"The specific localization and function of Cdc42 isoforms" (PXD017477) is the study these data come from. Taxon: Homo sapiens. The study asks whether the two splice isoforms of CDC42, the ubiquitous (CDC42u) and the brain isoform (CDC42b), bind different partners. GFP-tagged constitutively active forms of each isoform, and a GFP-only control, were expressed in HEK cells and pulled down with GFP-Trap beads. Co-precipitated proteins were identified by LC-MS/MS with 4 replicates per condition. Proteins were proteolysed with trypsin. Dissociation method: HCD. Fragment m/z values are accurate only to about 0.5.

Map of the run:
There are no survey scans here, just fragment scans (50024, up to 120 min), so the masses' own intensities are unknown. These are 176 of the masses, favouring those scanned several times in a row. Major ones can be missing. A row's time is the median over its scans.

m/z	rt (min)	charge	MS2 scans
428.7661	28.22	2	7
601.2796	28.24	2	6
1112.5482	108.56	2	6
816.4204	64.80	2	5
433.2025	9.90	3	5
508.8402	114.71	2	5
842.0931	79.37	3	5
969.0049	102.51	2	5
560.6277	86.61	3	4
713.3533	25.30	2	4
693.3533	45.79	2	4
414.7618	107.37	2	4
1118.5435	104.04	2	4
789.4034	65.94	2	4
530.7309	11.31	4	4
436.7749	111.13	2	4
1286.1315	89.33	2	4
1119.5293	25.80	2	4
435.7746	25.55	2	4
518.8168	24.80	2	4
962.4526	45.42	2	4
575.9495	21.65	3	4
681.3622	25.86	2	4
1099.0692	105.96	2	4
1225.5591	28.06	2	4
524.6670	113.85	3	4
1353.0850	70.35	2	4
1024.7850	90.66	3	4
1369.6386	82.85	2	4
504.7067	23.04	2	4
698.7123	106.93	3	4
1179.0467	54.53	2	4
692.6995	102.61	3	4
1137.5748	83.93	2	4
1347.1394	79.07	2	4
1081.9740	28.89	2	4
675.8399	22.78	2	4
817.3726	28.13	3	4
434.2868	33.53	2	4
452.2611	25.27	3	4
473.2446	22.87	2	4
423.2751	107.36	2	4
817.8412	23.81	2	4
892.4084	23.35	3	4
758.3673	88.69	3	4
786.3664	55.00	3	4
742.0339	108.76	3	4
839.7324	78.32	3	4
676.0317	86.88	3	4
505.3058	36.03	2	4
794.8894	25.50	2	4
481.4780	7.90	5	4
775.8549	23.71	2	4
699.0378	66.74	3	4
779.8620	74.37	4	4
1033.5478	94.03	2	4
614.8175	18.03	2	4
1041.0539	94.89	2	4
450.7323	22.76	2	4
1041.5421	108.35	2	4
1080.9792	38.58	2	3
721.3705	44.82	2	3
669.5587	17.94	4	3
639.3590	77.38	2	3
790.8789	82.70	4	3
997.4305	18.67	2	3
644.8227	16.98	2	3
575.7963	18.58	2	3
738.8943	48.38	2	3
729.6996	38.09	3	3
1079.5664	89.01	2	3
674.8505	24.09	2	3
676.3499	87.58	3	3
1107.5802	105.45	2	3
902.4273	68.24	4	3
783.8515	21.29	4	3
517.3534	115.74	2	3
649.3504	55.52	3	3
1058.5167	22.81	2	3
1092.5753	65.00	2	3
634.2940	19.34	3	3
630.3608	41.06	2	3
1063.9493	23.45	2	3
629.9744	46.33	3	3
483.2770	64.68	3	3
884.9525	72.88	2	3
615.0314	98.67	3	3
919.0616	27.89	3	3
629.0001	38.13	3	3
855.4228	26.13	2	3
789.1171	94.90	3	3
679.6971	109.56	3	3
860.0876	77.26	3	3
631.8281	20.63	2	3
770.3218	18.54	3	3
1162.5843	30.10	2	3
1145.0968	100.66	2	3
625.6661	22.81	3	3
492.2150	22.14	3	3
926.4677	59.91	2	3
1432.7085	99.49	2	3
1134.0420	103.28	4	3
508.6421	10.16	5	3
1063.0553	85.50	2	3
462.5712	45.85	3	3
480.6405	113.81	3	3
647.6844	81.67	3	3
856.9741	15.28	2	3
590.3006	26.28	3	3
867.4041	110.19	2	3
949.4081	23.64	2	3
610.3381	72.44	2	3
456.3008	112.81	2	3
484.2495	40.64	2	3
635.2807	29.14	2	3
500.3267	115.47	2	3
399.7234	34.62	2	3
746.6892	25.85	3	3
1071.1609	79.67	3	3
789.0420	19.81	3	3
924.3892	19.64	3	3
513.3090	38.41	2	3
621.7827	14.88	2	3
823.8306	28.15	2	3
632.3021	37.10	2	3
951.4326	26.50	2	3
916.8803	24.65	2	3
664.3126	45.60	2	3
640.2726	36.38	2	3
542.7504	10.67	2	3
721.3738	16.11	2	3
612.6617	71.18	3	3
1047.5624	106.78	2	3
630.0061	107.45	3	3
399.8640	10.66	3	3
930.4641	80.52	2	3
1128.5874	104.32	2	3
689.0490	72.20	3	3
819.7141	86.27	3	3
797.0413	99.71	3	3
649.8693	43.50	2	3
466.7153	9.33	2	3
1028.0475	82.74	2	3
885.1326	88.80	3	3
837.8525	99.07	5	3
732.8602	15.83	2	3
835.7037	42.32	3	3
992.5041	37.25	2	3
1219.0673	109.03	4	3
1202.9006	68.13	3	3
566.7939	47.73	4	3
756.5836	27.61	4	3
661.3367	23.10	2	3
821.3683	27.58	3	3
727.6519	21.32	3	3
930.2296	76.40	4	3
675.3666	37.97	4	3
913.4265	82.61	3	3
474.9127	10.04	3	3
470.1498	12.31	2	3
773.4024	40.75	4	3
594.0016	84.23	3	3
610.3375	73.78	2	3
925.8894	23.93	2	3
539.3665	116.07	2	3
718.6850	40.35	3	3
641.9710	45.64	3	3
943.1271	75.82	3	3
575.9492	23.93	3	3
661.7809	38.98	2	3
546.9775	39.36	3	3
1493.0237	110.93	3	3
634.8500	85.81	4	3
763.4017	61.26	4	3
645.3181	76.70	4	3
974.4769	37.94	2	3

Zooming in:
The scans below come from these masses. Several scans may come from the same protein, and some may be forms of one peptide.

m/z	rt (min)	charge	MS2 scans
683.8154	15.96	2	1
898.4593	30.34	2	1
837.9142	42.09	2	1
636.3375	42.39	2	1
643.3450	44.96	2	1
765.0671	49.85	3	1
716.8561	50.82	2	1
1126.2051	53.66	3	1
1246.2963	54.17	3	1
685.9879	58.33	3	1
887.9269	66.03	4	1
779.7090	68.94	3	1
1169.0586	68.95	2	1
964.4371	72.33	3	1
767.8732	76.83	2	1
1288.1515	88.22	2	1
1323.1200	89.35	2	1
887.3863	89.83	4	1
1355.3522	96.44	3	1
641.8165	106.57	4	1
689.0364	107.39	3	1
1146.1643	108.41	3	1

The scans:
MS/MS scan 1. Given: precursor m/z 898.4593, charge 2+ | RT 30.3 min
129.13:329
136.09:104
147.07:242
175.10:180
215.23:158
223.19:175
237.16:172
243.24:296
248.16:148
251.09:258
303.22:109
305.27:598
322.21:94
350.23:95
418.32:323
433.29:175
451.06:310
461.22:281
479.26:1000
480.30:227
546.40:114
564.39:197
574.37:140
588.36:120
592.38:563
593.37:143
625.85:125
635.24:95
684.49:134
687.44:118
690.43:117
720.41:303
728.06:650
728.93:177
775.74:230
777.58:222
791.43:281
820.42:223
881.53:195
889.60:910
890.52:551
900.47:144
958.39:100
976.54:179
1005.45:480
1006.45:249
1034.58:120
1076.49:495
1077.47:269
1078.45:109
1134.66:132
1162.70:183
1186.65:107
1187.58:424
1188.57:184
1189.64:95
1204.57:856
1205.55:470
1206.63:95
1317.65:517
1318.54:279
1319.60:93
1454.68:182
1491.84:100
Labelled peaks: y_1 +K (147.07) | y_2 +T (248.16) | y_3 +G (305.27) | y_4 +I (418.32) | y_5 +Q (546.40) | y_8 +CGN (820.42) | y_10 +GQ (1005.45) | y_11 +A (1076.49) | y_12 +Q (1204.57) | y_13 +I (1317.65) | y_14 +H (1454.68) | y_14++ (728.06) | y_15++ +V (777.58) | b_2 +EI (243.24) | b_4 +VH (479.26) | b_5 +I (592.38) | b_6 +Q (720.41) | b_7 +A (791.43) | b_9 +GQ (976.54) | b_12++ +CGN (625.85) | b_14 +QI (1491.84) | y_1-H2O (129.13) | y_12-NH3 (1187.58) | b_4-H2O (461.22) | b_5-H2O (574.37) | a_2 (215.23) | a_5 (564.39) | parent-H2O++ (889.60) | b_4 isotope (480.30) | b_5 isotope (593.37) | y_10 isotope (1006.45) | y_11 isotope (1077.47) | y_12-NH3 isotope (1188.57) | y_12 isotope (1205.55) | y_13 isotope (1318.54)
Top hit: EIVHIQAGQCGNQIGTK
Assignment confidence: strong
Protein: Tubulin beta-6 chain (TUBB6, Q9BUF5)

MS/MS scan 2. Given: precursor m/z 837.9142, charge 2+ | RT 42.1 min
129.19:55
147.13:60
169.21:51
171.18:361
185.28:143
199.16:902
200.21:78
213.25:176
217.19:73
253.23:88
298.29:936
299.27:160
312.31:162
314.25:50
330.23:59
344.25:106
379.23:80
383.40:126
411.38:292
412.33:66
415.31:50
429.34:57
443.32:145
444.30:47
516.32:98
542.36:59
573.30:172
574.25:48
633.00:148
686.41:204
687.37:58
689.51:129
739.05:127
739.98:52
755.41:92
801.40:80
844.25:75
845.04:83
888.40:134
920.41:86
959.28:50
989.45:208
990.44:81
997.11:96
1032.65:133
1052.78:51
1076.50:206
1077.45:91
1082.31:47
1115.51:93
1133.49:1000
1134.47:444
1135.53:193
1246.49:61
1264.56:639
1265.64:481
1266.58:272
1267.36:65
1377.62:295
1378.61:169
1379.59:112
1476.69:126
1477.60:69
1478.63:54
Labelled peaks: y_1 +K (147.13) | y_3 +CE (379.23) | y_4 +H (516.32) | y_5 +G (573.30) | y_7 +DL (801.40) | y_8 +S (888.40) | y_9 +T (989.45) | y_10 +S (1076.50) | y_11 +G (1133.49) | y_12 +M (1264.56) | y_12++ (633.00) | y_13 +L (1377.62) | y_13++ (689.51) | y_14 +V (1476.69) | y_14++ (739.05) | b_2 +VV (199.16) | b_3 +V (298.29) | b_4 +L (411.38) | b_5 +M (542.36) | y_1-H2O (129.19) | y_11-H2O (1115.51) | y_12-H2O (1246.49) | a_2 (171.18) | a_4 (383.40) | b_7 or y_6 (686.41) | b_4 isotope (412.33) | y_5 isotope (574.25) | y_9 isotope (990.44) | y_10 isotope (1077.45) | y_11 isotope (1134.47) | y_12 isotope (1265.64) | y_13 isotope (1378.61) | y_14 isotope (1477.60)
Top hit: VVVLMGSTSDLGHCEK
Assignment confidence: strong
Protein: Bifunctional phosphoribosylaminoimidazole carboxylase/phosphoribosylaminoimidazole succinocarboxamide synthetase (PAICS, P22234)

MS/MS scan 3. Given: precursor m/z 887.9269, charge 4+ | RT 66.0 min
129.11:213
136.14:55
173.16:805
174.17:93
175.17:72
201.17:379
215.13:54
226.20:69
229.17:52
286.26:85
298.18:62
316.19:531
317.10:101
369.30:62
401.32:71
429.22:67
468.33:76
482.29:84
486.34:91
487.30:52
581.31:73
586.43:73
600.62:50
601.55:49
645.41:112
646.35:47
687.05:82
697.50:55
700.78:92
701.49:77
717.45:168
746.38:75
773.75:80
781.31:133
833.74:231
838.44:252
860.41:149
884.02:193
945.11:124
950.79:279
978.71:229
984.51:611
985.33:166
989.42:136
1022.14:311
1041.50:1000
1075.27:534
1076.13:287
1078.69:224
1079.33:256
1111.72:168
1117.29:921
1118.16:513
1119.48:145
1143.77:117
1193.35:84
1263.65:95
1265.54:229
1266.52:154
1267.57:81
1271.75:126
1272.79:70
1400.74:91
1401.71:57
Labelled peaks: y_4 (482.29) | y_5 +Y (645.41) | y_6 +T (746.38) | y_7 +N (860.41) | y_8 +E (989.42) | y_10 +FE (1265.54) | y_11++ +K (697.50) | y_19++ (1075.27) | y_20++ +H (1143.77) | y_21++ +V (1193.35) | y_26+++ (950.79) | y_27+++ +T (984.51) | y_31+++ (1117.29) | b_2 +TV (201.17) | b_3 +D (316.19) | b_4 +L (429.22) | b_5 +G (486.34) | b_13 (1263.65) | b_14 +H (1400.74) | b_14++ (700.78) | b_3-H2O (298.18) | b_5-H2O (468.33) | b_6-H2O (581.31) | a_2 (173.16) | a_4 (401.32) | b_22++ or y_30+++ (1078.69) | imm Y (136.14) | y_5 isotope (646.35) | y_10 isotope (1266.52) | b_14 isotope (1401.71)
Top hit: TVDLGLTGNHGVVHPSLADSANKFEENTYCFGR
Assignment confidence: strong
Protein: Complex I assembly factor ACAD9, mitochondrial (ACAD9, Q9H845)

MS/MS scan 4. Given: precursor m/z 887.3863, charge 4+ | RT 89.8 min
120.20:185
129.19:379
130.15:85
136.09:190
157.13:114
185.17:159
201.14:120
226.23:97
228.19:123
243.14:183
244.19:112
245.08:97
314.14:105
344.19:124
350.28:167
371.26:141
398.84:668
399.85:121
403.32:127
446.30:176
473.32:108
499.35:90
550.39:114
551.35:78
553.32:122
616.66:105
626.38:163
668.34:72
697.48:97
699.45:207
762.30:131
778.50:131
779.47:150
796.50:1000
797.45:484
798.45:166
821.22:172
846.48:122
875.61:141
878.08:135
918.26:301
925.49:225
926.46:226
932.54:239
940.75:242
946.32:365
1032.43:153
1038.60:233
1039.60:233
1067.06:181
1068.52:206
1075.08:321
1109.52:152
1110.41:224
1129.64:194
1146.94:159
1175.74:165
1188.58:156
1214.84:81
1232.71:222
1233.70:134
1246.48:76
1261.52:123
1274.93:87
Labelled peaks: y_8 (846.48) | y_12 (1232.71) | b_7 (626.38) | b_10++ +PPA (446.30) | b_2 or y_1-H2O (129.19) | y_12 isotope (1233.70)
Top hit: GADHSSAPPADGDDEEMMATEVTPSAMAELTDLGK
Assignment confidence: weak
Protein: Exportin-5 (XPO5, Q9HAV4), if the peptide is right

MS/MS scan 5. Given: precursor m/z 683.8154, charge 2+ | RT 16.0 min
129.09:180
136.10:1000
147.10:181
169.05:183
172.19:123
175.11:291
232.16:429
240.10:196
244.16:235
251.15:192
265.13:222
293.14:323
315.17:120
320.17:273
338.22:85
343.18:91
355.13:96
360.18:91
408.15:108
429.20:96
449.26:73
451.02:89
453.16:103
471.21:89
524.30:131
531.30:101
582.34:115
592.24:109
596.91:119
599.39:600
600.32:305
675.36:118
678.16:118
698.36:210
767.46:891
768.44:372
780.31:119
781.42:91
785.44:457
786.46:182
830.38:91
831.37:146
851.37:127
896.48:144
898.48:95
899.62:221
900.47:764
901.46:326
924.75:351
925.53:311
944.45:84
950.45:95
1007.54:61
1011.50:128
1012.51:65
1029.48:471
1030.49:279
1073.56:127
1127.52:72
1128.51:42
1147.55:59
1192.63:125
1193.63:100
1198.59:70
Labelled peaks: y_1 +R (175.11) | y_2 +Y (338.22) | y_6 (768.44) | y_7 +Q (896.48) | b_2 +CF (251.15) | b_4 +GY (471.21) | b_5 +Q (599.39) | b_9 (1029.48) | b_10 +Y (1192.63) | b_10++ (596.91) | y_2-H2O (320.17) | y_3-NH3 (449.26) | b_4-H2O (453.16) | b_5-NH3 (582.34) | b_9-H2O (1011.50) | imm Y (136.10) | b_5 isotope (600.32) | b_9 isotope (1030.49) | b_10 isotope (1193.63)
Top hit: CFGYQSKSQYR
Assignment confidence: strong
Protein: Probable cation-transporting ATPase 13A4 (ATP13A4, Q4VNC1)

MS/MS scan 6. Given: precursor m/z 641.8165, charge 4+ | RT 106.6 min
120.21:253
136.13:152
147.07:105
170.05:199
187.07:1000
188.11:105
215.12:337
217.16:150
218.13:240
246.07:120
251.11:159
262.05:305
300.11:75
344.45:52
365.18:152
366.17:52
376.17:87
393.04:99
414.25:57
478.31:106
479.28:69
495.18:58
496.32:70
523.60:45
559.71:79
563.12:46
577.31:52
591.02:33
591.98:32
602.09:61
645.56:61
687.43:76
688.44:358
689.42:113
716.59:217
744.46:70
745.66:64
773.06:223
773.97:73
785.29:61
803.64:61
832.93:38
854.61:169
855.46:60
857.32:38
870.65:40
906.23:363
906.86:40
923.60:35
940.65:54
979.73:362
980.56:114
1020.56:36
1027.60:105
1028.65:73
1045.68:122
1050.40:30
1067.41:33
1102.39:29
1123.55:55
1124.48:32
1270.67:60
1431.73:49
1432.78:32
Labelled peaks: y_1 +K (147.07) | y_2 +A (218.13) | y_3 +F (365.18) | y_4 +L (478.31) | y_6 +PI (688.44) | y_8 +HD (940.65) | y_9 +S (1027.60) | y_13 (1431.73) | y_13++ (716.59) | y_14++ +L (773.06) | y_15++ +Y (854.61) | y_16++ +C (906.23) | y_17++ +F (979.73) | b_2 +DV (215.12) | b_7 (857.32) | y_8-NH3 (923.60) | y_10-NH3 (1123.55) | a_2 (187.07) | imm F (120.21) | imm Y (136.13) | y_3 isotope (366.17) | y_6 isotope (689.42) | y_9 isotope (1028.65) | y_10-NH3 isotope (1124.48) | y_13 isotope (1432.78)
Top hit: DVFNMFCYLGPHLSHDPILFAK
Assignment confidence: strong
Protein: THO complex subunit 2 (THOC2, Q8NI27)

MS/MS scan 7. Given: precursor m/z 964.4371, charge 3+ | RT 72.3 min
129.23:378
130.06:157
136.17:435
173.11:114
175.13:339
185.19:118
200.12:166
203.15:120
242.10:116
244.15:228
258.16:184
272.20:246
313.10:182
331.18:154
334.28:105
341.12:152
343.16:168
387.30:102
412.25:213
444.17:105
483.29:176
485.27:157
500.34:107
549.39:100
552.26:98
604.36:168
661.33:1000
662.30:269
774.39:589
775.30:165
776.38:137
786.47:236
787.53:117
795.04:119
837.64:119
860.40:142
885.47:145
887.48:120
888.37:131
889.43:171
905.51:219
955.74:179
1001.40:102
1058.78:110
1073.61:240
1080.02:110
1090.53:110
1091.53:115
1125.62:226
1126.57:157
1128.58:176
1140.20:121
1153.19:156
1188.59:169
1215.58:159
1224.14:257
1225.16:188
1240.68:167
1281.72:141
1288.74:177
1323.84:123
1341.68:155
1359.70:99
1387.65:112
Labelled peaks: y_1 +R (175.13) | y_2 +P (272.20) | y_5 +CTQ (604.36) | y_6 +G (661.33) | y_7 +I (774.39) | y_8 +M (905.51) | y_10 +YG (1125.62) | y_11 +D (1240.68) | y_12 +T (1341.68) | b_2 +TT (203.15) | b_3 +Q (331.18) | b_10 (1215.58) | b_12 +DG (1387.65) | y_4-H2O (483.29) | y_8-H2O (887.48) | b_2-H2O (185.19) | b_3-H2O (313.10) | imm Y (136.17) | y_6 isotope (662.30) | y_7 isotope (775.30) | y_10 isotope (1126.57)
Top hit: TTQLTQYLHEDGYTDYGMIGCTQPR
Assignment confidence: strong
Protein: Pre-mRNA-splicing factor ATP-dependent RNA helicase PRP16 (DHX38, Q92620)

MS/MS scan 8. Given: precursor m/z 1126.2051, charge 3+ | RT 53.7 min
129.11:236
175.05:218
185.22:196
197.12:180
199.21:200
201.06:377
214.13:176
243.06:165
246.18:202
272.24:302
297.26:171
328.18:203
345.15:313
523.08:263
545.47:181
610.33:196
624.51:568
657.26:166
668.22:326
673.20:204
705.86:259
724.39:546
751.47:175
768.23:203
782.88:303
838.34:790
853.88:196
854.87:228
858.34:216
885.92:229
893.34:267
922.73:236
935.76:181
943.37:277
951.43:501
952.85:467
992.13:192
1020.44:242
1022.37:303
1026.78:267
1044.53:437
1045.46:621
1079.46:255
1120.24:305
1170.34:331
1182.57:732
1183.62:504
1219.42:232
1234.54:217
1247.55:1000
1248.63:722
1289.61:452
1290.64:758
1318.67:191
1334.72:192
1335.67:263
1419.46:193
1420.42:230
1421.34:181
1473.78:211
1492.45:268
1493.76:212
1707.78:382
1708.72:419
Labelled peaks: y_1 +R (175.05) | y_5 (523.08) | y_6 +S (610.33) | y_8 +GG (724.39) | y_9 +N (838.34) | y_10 +L (951.43) | y_13 +PAQ (1247.55) | y_13++ (624.51) | y_14 +S (1334.72) | y_18 (1707.78) | y_18++ (854.87) | y_20++ +PV (952.85) | y_22++ +PS (1044.53) | b_2 +VT (201.06) | b_6 (657.26) | b_8 +HV (893.34) | b_12 (1289.61) | b_14 +PS (1473.78) | b_17++ +PVT (885.92) | y_20-H2O++ or b_18++ (943.37) | b_9 or b_20++ (1022.37) | y_11 or b_10 (1079.46) | parent-H2O+++ (1120.24) | y_13 isotope (1248.63) | y_18 isotope (1708.72)
Top hit: VTPTEEHVEGPLPSPVTNGTSPAQLNGGSACSSR
Assignment confidence: strong
Protein: Na(+)/H(+) exchange regulatory cofactor NHE-RF2 (NHERF2, Q15599)

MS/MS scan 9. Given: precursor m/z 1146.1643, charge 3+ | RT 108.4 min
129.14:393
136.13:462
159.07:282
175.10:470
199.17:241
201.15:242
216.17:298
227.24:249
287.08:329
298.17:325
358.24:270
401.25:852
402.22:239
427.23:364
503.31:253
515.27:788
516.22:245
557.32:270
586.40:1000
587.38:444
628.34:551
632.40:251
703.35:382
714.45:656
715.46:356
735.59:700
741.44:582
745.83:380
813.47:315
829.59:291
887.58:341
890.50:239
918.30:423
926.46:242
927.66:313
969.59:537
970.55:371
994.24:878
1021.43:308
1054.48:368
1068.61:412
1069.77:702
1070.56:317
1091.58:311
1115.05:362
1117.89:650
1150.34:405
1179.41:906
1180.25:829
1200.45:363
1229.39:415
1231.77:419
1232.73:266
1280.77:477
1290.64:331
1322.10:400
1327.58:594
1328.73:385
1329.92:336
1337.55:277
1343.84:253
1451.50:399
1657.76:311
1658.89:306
Labelled peaks: y_1 +R (175.10) | y_3 +PE (401.25) | y_3++ (201.15) | y_4 +N (515.27) | y_5 +L (628.34) | y_6 +L (741.44) | y_8 +DL (969.59) | y_9 +V (1068.61) | y_10 +Y (1231.77) | y_14 (1657.76) | y_14++ (829.59) | b_8 (918.30) | b_9 +C (1021.43) | b_10 +E (1150.34) | b_13 +ADD (1451.50) | b_16++ +IQS (890.50) | y_11-NH3 (1343.84) | imm Y (136.13) | y_3 isotope (402.22) | y_4 isotope (516.22) | y_8 isotope (970.55) | y_10 isotope (1232.73) | y_14 isotope (1658.89)
Top hit: HDDSSDNFCEADDIQSPEAEYVDLLLNPER
Assignment confidence: strong
Protein: ERO1-like protein alpha (ERO1A, Q96HE7)

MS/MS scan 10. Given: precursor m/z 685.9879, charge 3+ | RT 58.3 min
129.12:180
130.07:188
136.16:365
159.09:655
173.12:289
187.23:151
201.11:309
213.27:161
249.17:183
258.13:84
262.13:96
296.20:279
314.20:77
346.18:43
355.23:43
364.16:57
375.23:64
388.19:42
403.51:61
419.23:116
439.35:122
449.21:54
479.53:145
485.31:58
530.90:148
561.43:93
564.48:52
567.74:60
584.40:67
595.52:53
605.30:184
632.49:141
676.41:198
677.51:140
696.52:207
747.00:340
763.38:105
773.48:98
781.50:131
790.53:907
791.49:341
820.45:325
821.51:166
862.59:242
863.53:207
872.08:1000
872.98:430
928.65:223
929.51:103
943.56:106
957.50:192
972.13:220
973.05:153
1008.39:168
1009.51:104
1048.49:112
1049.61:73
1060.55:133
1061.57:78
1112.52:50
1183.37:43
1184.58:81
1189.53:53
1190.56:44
Labelled peaks: y_2 +SR (262.13) | y_3 +I (375.23) | y_5 +SV (561.43) | y_6 +A (632.49) | y_7 +M (763.38) | y_8 +G (820.45) | y_9 +H (957.50) | y_9++ (479.53) | y_11 +CE (1189.53) | y_11++ (595.52) | y_13++ +SD (696.52) | y_14++ +T (747.00) | y_15++ +S (790.53) | y_16++ +Y (872.08) | y_17++ +I (928.65) | y_18++ +S (972.13) | b_2 +LS (201.11) | b_3 +I (314.20) | b_5 +YS (564.48) | y_15-H2O++ (781.50) | b_3-H2O (296.20) | a_2 (173.12) | a_4 (449.21) | imm Y (136.16) | y_8 isotope (821.51) | y_11 isotope (1190.56)
Top hit: LSIYSTSDCEHGMASVISR
Assignment confidence: strong
Protein: Gamma-tubulin complex component 2 (TUBGCP2, Q9BSJ2)

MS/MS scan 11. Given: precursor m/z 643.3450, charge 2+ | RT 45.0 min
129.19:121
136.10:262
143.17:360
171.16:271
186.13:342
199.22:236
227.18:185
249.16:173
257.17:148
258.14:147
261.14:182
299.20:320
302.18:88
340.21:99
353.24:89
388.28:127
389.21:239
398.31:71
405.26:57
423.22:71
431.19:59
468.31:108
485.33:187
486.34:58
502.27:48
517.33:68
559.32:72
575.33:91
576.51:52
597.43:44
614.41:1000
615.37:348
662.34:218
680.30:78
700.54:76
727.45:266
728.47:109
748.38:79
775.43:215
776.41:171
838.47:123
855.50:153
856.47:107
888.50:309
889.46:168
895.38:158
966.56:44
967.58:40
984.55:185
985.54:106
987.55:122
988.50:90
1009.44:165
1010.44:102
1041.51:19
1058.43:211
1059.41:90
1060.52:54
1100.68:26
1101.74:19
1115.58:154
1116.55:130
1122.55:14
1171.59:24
Labelled peaks: y_3 +IQK (388.28) | y_4 +E (517.33) | y_5 +P (614.41) | y_6 +I (727.45) | y_7 +Q (855.50) | y_8 +E (984.55) | y_9 +M (1115.58) | b_2 +AV (171.16) | b_3 +M (302.18) | b_4 +E (431.19) | b_5 +Q (559.32) | y_2-H2O (257.17) | y_5-NH3 (597.43) | y_7-NH3 (838.47) | y_8-H2O (966.56) | b_10-NH3 (1122.55) | a_2 (143.17) | y_5 isotope (615.37) | y_6 isotope (728.47) | y_7 isotope (856.47) | y_8 isotope (985.54) | y_9 isotope (1116.55)
Top hit: AVMEQIPEIQK
Assignment confidence: very strong
Protein: Exportin-5 (XPO5, Q9HAV4)

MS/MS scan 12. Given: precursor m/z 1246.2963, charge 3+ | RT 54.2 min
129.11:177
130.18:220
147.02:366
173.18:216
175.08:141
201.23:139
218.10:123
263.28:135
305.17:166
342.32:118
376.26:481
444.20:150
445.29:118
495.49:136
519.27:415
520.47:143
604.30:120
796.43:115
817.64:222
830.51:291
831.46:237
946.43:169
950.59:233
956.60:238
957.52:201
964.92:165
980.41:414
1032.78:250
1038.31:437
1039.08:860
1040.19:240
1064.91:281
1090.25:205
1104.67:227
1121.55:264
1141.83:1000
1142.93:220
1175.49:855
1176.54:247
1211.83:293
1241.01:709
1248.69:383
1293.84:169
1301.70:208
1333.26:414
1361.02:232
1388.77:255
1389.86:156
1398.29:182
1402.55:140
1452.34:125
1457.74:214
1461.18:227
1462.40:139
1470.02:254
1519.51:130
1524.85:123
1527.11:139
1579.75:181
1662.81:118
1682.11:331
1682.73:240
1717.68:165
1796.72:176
Labelled peaks: y_1 +K (147.02) | y_2 +A (218.10) | y_3 +S (305.17) | y_4 +A (376.26) | y_6 +LD (604.30) | y_9 +GGV (817.64) | y_10 +E (946.43) | y_14 (1301.70) | y_31++ (1527.11) | y_35++ (1682.73) | b_2 +SL (201.23) | b_5 +DGA (444.20) | b_28++ (1361.02) | b_35+++ (1121.55) | y_1-H2O (129.11) | y_1-NH3 (130.18) | a_2 (173.18)
Top hit: SLDGAAAVDSADRSPRPTSAPAITQGQVAEGGVLDASAK
Assignment confidence: strong
Protein: Protein 4.1 (EPB41, P11171)

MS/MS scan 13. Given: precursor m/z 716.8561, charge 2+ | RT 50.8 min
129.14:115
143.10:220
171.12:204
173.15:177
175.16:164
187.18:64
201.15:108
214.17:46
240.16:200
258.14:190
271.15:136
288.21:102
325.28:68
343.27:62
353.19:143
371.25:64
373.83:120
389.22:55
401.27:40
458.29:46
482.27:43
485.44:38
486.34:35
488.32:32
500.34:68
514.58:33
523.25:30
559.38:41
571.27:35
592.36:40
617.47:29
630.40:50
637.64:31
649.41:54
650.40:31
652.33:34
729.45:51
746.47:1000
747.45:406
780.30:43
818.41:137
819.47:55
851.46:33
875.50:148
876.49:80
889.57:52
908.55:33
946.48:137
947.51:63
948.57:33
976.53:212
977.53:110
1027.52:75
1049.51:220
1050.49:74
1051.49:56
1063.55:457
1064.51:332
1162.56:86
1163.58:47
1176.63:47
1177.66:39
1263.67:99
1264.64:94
Labelled peaks: y_1 +R (175.16) | y_3 +VD (389.22) | y_4 +V (488.32) | y_5 +A (559.38) | y_6 +A (630.40) | y_8 +GM (818.41) | y_9 +A (889.57) | y_10 +G (946.48) | y_11 +C (1049.51) | y_12 +L (1162.56) | b_2 +AA (143.10) | b_3 +Q (271.15) | y_3-H2O (371.25) | b_12-NH3 (1027.52) | y_8 isotope (819.47) | y_10 isotope (947.51) | y_11 isotope (1050.49) | y_12 isotope (1163.58)
Top hit: AAQLCGAGMAAVVDR
Assignment confidence: strong
Protein: Hexokinase-2 (HK2, P52789)

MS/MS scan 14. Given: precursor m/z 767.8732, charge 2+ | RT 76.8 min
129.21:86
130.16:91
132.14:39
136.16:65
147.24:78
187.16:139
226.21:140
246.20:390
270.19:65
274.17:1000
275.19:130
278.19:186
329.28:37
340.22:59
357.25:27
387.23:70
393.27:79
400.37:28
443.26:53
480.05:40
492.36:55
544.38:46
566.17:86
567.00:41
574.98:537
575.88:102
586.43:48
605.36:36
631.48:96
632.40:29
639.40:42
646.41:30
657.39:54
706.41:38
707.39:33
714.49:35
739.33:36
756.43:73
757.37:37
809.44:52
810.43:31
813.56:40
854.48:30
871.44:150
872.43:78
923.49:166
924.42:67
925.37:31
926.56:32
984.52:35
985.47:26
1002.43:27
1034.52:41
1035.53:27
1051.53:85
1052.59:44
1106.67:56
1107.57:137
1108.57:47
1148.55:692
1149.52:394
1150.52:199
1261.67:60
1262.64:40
Labelled peaks: y_1 +K (147.24) | y_2 +M (278.19) | y_3 +D (393.27) | y_4 +V (492.36) | y_5 +L (605.36) | y_6 +T (706.41) | y_7 +C (809.44) | y_8 +N (923.49) | y_9 +Q (1051.53) | y_10 +P (1148.55) | y_10++ (574.98) | y_11 +L (1261.67) | y_11++ (631.48) | b_2 +SW (274.17) | b_3 +L (387.23) | y_1-H2O (129.21) | y_1-NH3 (130.16) | y_9-NH3 (1034.52) | a_2 (246.20) | y_7 isotope (810.43) | y_8 isotope (924.42) | y_9-NH3 isotope (1035.53) | y_9 isotope (1052.59) | y_10 isotope (1149.52) | y_11 isotope (1262.64)
Top hit: SWLPQNCTLVDMK
Assignment confidence: strong
Protein: Bifunctional phosphoribosylaminoimidazole carboxylase/phosphoribosylaminoimidazole succinocarboxamide synthetase (PAICS, P22234)

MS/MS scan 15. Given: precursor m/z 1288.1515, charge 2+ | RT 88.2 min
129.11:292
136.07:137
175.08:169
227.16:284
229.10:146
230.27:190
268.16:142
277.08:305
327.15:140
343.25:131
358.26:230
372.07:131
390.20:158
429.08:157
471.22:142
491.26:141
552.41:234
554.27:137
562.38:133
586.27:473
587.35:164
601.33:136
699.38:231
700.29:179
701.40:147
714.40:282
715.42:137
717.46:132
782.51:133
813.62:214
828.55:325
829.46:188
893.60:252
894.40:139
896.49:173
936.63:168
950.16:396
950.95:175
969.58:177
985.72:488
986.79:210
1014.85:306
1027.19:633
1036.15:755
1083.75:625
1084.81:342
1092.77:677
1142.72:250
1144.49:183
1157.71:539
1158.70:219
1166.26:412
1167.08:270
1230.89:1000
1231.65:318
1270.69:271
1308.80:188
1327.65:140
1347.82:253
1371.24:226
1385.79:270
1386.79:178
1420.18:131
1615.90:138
Labelled peaks: b_2 +KT (230.27) | b_3 +K (358.26) | b_5 +PM (586.27) | b_6 +L (699.38) | b_7 +E (828.55) | b_10 +TEV (1157.71) | b_11 +L (1270.69) | b_12 +D (1385.79) | b_17++ (893.60) | b_18++ +L (950.16) | b_19++ +A (985.72) | b_20++ +T (1036.15) | b_21++ +I (1092.77) | b_22++ +F (1166.26) | b_23++ +E (1230.89) | y_2-H2O (227.16) | b_5 isotope (587.35) | b_10 isotope (1158.70) | b_12 isotope (1386.79)
Top hit: KTKPMLETEVLDNDGGGLATIFEP
Assignment confidence: very strong
Protein: Exportin-5 (XPO5, Q9HAV4)

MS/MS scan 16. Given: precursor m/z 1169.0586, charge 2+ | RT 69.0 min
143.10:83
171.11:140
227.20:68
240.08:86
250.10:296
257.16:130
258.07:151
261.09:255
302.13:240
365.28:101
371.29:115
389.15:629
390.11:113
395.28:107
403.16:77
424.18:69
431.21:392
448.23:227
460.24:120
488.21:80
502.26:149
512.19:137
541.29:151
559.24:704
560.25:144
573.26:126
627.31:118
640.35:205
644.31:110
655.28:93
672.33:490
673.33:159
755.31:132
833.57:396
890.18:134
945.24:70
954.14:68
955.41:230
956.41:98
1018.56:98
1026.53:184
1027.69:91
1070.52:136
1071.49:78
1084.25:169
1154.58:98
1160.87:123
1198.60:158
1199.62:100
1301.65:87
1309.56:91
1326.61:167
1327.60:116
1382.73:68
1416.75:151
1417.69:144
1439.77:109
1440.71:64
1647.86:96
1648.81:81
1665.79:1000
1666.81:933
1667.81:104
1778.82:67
Against scan 11, this peptide measures about 1051.43 Da heavier. Shared peaks include scan 11's b_2, b_3, b_4 and b_5. Moved by the same mass: scan 11's y_3 to 1439.77 (y_12 here), y_5 to 1665.79 (y_14 here), y_6 to 1778.82 (y_15 here).
Labelled peaks: y_2 +CK (250.10) | y_3 +D (365.28) | y_4 +F (512.19) | y_5 +Q (640.35) | y_6 +D (755.31) | y_8 +SL (955.41) | y_9 +D (1070.52) | y_10 +K (1198.60) | y_11 +Q (1326.61) | y_12 +I (1439.77) | y_14 +PE (1665.79) | y_14++ (833.57) | y_15 +I (1778.82) | y_15++ (890.18) | y_16++ +Q (954.14) | y_17++ +E (1018.56) | y_18++ +M (1084.25) | b_2 +AV (171.11) | b_3 +M (302.13) | b_4 +E (431.21) | b_5 +Q (559.24) | b_6 +I (672.33) | b_12 (1382.73) | y_11-NH3 (1309.56) | y_16-H2O++ (945.24) | b_5-H2O (541.29) | b_6-NH3 (655.28) | a_2 (143.10) | a_4 (403.16) | a_6 (644.31) | b_5 isotope (560.25) | b_6 isotope (673.33) | y_8 isotope (956.41) | y_9 isotope (1071.49) | y_10 isotope (1199.62) | y_11 isotope (1327.60) | y_12 isotope (1440.71) | y_14 isotope (1666.81)
Top hit: AVMEQIPEIQKDSLDQFDCK
Assignment confidence: strong
Protein: Exportin-5 (XPO5, Q9HAV4)

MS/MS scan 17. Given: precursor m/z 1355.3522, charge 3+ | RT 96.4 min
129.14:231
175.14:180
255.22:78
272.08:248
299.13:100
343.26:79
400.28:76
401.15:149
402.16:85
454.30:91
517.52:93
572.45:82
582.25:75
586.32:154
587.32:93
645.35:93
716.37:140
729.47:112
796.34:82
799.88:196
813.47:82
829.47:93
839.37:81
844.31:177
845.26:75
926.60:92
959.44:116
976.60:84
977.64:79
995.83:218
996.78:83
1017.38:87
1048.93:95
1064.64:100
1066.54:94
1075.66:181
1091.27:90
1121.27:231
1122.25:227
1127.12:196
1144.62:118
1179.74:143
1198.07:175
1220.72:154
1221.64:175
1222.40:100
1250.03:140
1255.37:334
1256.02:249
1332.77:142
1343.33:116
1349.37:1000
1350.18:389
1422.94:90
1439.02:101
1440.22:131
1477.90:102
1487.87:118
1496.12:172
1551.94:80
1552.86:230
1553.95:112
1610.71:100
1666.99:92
Labelled peaks: y_1 +R (175.14) | y_5 (645.35) | y_6 +A (716.37) | y_7 +L (829.47) | y_8 +F (976.60) | y_11 +LNE (1332.77) | y_18++ (1064.64) | y_19++ +L (1121.27) | y_25++ (1439.02) | y_26++ +N (1496.12) | y_32+++ (1221.64) | y_33+++ +T (1255.37) | b_3 +WIT (401.15) | b_6 +AKE (729.47) | b_7 +D (844.31) | b_8 +D (959.44) | b_4-H2O (454.30) | b_5-H2O (582.25) | a_2 (272.08) | b_7 isotope (845.26)
Top hit: WITAKEDDLNSFNATDLKDLSSHQLNEFLAQTLQR at M+2
Assignment confidence: moderate
Close rivals: WITAKEDDLNSFN[Deamidated]ATDLKDLSSHQLNEFLAQTLQR at M+1 [very weak]; WITAKEDDLN[Deamidated]SFNATDLKDLSSHQLNEFLAQTLQR at M+1 [very weak]
The 1 Da shift has two readings: isotope or deamidation.
Protein: Leukotriene A-4 hydrolase (LTA4H, P09960)

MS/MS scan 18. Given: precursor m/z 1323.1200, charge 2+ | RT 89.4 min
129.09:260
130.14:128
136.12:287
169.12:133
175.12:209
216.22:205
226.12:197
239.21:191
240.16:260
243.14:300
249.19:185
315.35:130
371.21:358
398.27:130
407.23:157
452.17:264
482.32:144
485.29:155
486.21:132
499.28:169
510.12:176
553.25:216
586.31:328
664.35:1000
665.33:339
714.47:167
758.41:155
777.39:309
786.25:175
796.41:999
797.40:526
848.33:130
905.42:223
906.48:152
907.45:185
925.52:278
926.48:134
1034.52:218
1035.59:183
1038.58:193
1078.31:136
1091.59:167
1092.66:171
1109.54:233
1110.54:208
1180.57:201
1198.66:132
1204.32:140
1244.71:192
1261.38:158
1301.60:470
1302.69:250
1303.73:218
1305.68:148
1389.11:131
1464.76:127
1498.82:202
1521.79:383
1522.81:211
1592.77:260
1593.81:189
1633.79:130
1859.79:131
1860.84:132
Labelled peaks: y_1 +R (175.12) | y_3 +YN (452.17) | y_5 +PD (664.35) | y_6 +L (777.39) | y_7 +Q (905.42) | y_8 +E (1034.52) | y_10 +PI (1244.71) | y_11 +G (1301.60) | y_12 +Y (1464.76) | y_13 +G (1521.79) | y_14 +A (1592.77) | y_17 +PAV (1859.79) | b_6 (786.25) | a_2 (249.19) | a_6 (758.41) | y_5 isotope (665.33) | y_7 isotope (906.48) | y_8 isotope (1035.59) | y_11 isotope (1302.69) | y_13 isotope (1522.81) | y_14 isotope (1593.81) | y_17 isotope (1860.84)
Top hit: YIYDQCPAVAGYGPIEQLPDYNR
Assignment confidence: strong
Protein: Cytochrome b-c1 complex subunit 1, mitochondrial (UQCRC1, P31930)

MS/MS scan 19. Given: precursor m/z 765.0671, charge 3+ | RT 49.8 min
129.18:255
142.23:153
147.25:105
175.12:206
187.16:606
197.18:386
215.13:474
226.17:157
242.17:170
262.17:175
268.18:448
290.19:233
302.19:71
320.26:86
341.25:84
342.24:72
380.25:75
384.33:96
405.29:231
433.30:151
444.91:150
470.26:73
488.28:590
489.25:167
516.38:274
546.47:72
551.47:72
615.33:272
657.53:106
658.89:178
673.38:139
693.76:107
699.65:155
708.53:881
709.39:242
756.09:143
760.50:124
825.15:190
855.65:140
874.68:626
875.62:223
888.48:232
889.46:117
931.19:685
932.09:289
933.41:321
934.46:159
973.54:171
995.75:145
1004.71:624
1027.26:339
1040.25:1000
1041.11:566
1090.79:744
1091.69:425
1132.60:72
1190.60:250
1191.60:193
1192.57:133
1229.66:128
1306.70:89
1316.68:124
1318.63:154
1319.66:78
Labelled peaks: y_1 +K (147.25) | y_2 +D (262.17) | y_4 +PE (488.28) | y_6 +GK (673.38) | y_8 +TN (888.48) | y_8++ (444.91) | y_11++ +GGV (551.47) | y_14++ +RDF (760.50) | y_15++ +E (825.15) | y_16++ +V (874.68) | y_17++ +I (931.19) | y_18++ +F (1004.71) | y_19++ +A (1040.25) | y_20++ +T (1090.79) | b_2 +IT (215.13) | b_4 +AF (433.30) | b_5 +I (546.47) | b_12 (1306.70) | y_1-H2O (129.18) | y_4-H2O (470.26) | y_18-H2O++ (995.75) | b_2-H2O (197.18) | b_3-H2O (268.18) | a_2 (187.16) | a_4 (405.29) | y_4 isotope (489.25) | y_8 isotope (889.46)
Top hit: ITAFIVERDFGGVTNGKPEDK
Assignment confidence: very strong
Protein: Complex I assembly factor ACAD9, mitochondrial (ACAD9, Q9H845)

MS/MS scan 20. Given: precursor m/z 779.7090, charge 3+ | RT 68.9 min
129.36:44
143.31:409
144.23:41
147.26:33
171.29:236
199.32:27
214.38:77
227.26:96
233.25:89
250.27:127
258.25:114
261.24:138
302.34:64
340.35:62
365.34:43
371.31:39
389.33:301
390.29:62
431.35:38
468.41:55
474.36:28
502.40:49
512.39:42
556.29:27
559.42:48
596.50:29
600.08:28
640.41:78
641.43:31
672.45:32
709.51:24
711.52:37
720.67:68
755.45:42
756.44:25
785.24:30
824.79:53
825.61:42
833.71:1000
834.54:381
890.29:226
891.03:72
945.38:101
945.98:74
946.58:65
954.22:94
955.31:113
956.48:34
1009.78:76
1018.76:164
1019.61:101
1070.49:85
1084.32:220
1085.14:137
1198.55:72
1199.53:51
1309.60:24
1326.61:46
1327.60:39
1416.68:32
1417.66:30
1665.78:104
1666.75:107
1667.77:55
The same neutral mass as scan 16, in a different charge state and at about the same time. The peaks in common include scan 16's y_10, y_11, y_14, y_14++, y_15++, y_16++, y_17++ and y_18++.
Labelled peaks: y_1 +K (147.26) | y_2 +C (250.27) | y_3 +D (365.34) | y_4 +F (512.39) | y_5 +Q (640.41) | y_6 +D (755.45) | y_8 +SL (955.31) | y_9 +D (1070.49) | y_10 +K (1198.55) | y_10++ (600.08) | y_11 +Q (1326.61) | y_12++ +I (720.67) | y_13++ +E (785.24) | y_14 +P (1665.78) | y_14++ (833.71) | y_14+++ (556.29) | y_15++ +I (890.29) | y_16++ +Q (954.22) | y_17++ +E (1018.76) | y_18++ +M (1084.32) | b_2 +AV (171.29) | b_3 +M (302.34) | b_4 +E (431.35) | b_5 +Q (559.42) | b_6 +I (672.45) | y_2-NH3 (233.25) | y_11-NH3 (1309.60) | y_12-H2O++ (711.52) | a_2 (143.31) | y_16-H2O++ or y_16-NH3++ (945.38) | y_5 isotope (641.43) | y_6 isotope (756.44) | y_8 isotope (956.48) | y_10 isotope (1199.53) | y_11 isotope (1327.60) | y_14 isotope (1666.75)
Top hit: AVMEQIPEIQKDSLDQFDCK
Assignment confidence: strong
Protein: Exportin-5 (XPO5, Q9HAV4)

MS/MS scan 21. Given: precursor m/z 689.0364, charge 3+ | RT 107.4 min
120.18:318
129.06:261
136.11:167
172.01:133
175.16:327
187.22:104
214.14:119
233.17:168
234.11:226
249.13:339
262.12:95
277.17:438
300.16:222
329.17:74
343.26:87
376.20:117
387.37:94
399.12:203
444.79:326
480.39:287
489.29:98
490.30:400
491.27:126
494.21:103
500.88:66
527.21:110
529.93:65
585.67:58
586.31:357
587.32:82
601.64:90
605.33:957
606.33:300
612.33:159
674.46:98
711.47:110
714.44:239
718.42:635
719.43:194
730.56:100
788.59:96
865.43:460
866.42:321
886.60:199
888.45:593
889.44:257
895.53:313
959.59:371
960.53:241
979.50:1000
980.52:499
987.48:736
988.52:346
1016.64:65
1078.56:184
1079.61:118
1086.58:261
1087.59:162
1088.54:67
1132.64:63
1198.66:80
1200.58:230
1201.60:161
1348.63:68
Labelled peaks: y_1 +R (175.16) | y_3 +LV (387.37) | y_4 +C (490.30) | y_5 +D (605.33) | y_6 +I (718.42) | y_7 +F (865.43) | y_8 +N (979.50) | y_9 +V (1078.56) | y_16++ (959.59) | b_2 +FE (277.17) | b_3 +V (376.20) | b_4 +L (489.29) | b_7 +REN (888.45) | b_7++ (444.79) | b_8 +V (987.48) | b_8++ (494.21) | b_9 +V (1086.58) | b_10 +N (1200.58) | b_11++ +F (674.46) | b_13++ +ID (788.59) | a_2 (249.13) | imm F (120.18) | y_4 isotope (491.27) | y_5 isotope (606.33) | y_6 isotope (719.43) | y_7 isotope (866.42) | b_7 isotope (889.44) | y_8 isotope (980.52) | b_8 isotope (988.52) | y_9 isotope (1079.61) | b_9 isotope (1087.59) | b_10 isotope (1201.60)
Top hit: FEVLRENVVNFIDCLVR
Assignment confidence: strong
Protein: Origin recognition complex subunit 3 (ORC3, Q9UBD5)

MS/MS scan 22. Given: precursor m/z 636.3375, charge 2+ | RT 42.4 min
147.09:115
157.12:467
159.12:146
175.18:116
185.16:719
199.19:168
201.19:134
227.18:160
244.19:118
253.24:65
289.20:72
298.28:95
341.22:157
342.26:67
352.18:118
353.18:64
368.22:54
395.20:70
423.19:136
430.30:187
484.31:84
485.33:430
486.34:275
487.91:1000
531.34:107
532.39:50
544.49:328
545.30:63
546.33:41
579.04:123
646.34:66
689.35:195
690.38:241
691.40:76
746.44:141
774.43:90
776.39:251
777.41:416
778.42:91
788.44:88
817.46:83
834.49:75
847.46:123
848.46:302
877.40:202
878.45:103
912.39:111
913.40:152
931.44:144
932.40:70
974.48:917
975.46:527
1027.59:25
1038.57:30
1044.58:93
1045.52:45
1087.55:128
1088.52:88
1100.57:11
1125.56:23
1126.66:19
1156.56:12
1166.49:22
Labelled peaks: y_1 +K (147.09) | y_4 +PSV (430.30) | y_5 +T (531.34) | y_6 +D (646.34) | y_7 +Q (774.43) | y_8 +C (877.40) | y_9 +P (974.48) | y_9++ (487.91) | y_10 +L (1087.55) | y_10++ (544.49) | b_2 +AI (185.16) | b_3 +L (298.28) | b_4 +P (395.20) | b_11 (1125.56) | a_2 (157.12) | y_5 isotope (532.39) | y_8 isotope (878.45) | y_9 isotope (975.46) | y_10 isotope (1088.52) | b_11 isotope (1126.66)
Top hit: AILPCQDTPSVK
Assignment confidence: strong
Protein: Leukotriene A-4 hydrolase (LTA4H, P09960)

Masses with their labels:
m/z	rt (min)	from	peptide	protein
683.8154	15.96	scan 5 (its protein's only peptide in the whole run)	CFGYQSKSQYR	ATP13A4 (rests on one peptide)
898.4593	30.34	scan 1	EIVHIQAGQCGNQIGTK	TUBB6
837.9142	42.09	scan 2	VVVLMGSTSDLGHCEK	PAICS
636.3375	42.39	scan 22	AILPCQDTPSVK	LTA4H
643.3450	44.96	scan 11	AVMEQIPEIQK	XPO5
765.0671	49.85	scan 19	ITAFIVERDFGGVTNGKPEDK	ACAD9
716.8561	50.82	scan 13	AAQLCGAGMAAVVDR	HK2
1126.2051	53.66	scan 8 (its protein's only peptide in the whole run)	VTPTEEHVEGPLPSPVTNGTSPAQLNGGSACSSR	NHERF2 (rests on one peptide)
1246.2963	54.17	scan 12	SLDGAAAVDSADRSPRPTSAPAITQGQVAEGGVLDASAK	EPB41
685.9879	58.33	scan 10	LSIYSTSDCEHGMASVISR	TUBGCP2
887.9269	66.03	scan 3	TVDLGLTGNHGVVHPSLADSANKFEENTYCFGR	ACAD9
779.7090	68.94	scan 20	AVMEQIPEIQKDSLDQFDCK	XPO5
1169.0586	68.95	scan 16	AVMEQIPEIQKDSLDQFDCK	XPO5
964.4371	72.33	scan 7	TTQLTQYLHEDGYTDYGMIGCTQPR	DHX38
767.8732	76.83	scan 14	SWLPQNCTLVDMK	PAICS
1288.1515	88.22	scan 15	KTKPMLETEVLDNDGGGLATIFEP	XPO5
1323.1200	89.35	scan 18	YIYDQCPAVAGYGPIEQLPDYNR	UQCRC1
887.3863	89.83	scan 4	GADHSSAPPADGDDEEMMATEVTPSAMAELTDLGK (uncertain)	XPO5, if the peptide is right
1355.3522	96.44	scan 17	WITAKEDDLNSFNATDLKDLSSHQLNEFLAQTLQR at M+2 (uncertain)	LTA4H
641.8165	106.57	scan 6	DVFNMFCYLGPHLSHDPILFAK	THOC2
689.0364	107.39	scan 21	FEVLRENVVNFIDCLVR	ORC3
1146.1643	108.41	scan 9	HDDSSDNFCEADDIQSPEAEYVDLLLNPER	ERO1A

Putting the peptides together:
- Scans 2 and 14: 2 peptides of Bifunctional phosphoribosylaminoimidazole carboxylase/phosphoribosylaminoimidazole succinocarboxamide synthetase (PAICS, P22234). These scans cover residues 179-191 and 268-283 of its 425 residues.
- Scans 3 and 19: 2 peptides of Complex I assembly factor ACAD9, mitochondrial (ACAD9, Q9H845). These scans cover residues 242-262 and 478-510 of its 621 residues.
- Scans 11, 15, 16 and 20: 3 peptides of Exportin-5 (XPO5, Q9HAV4). These scans cover residues 1113-1132 and 1181-1204 of its 1204 residues. Scan 4 may belong here too.
- Scans 17 and 22: 2 peptides of Leukotriene A-4 hydrolase (LTA4H, P09960). These scans cover residues 143-154 and 476-510 of its 611 residues.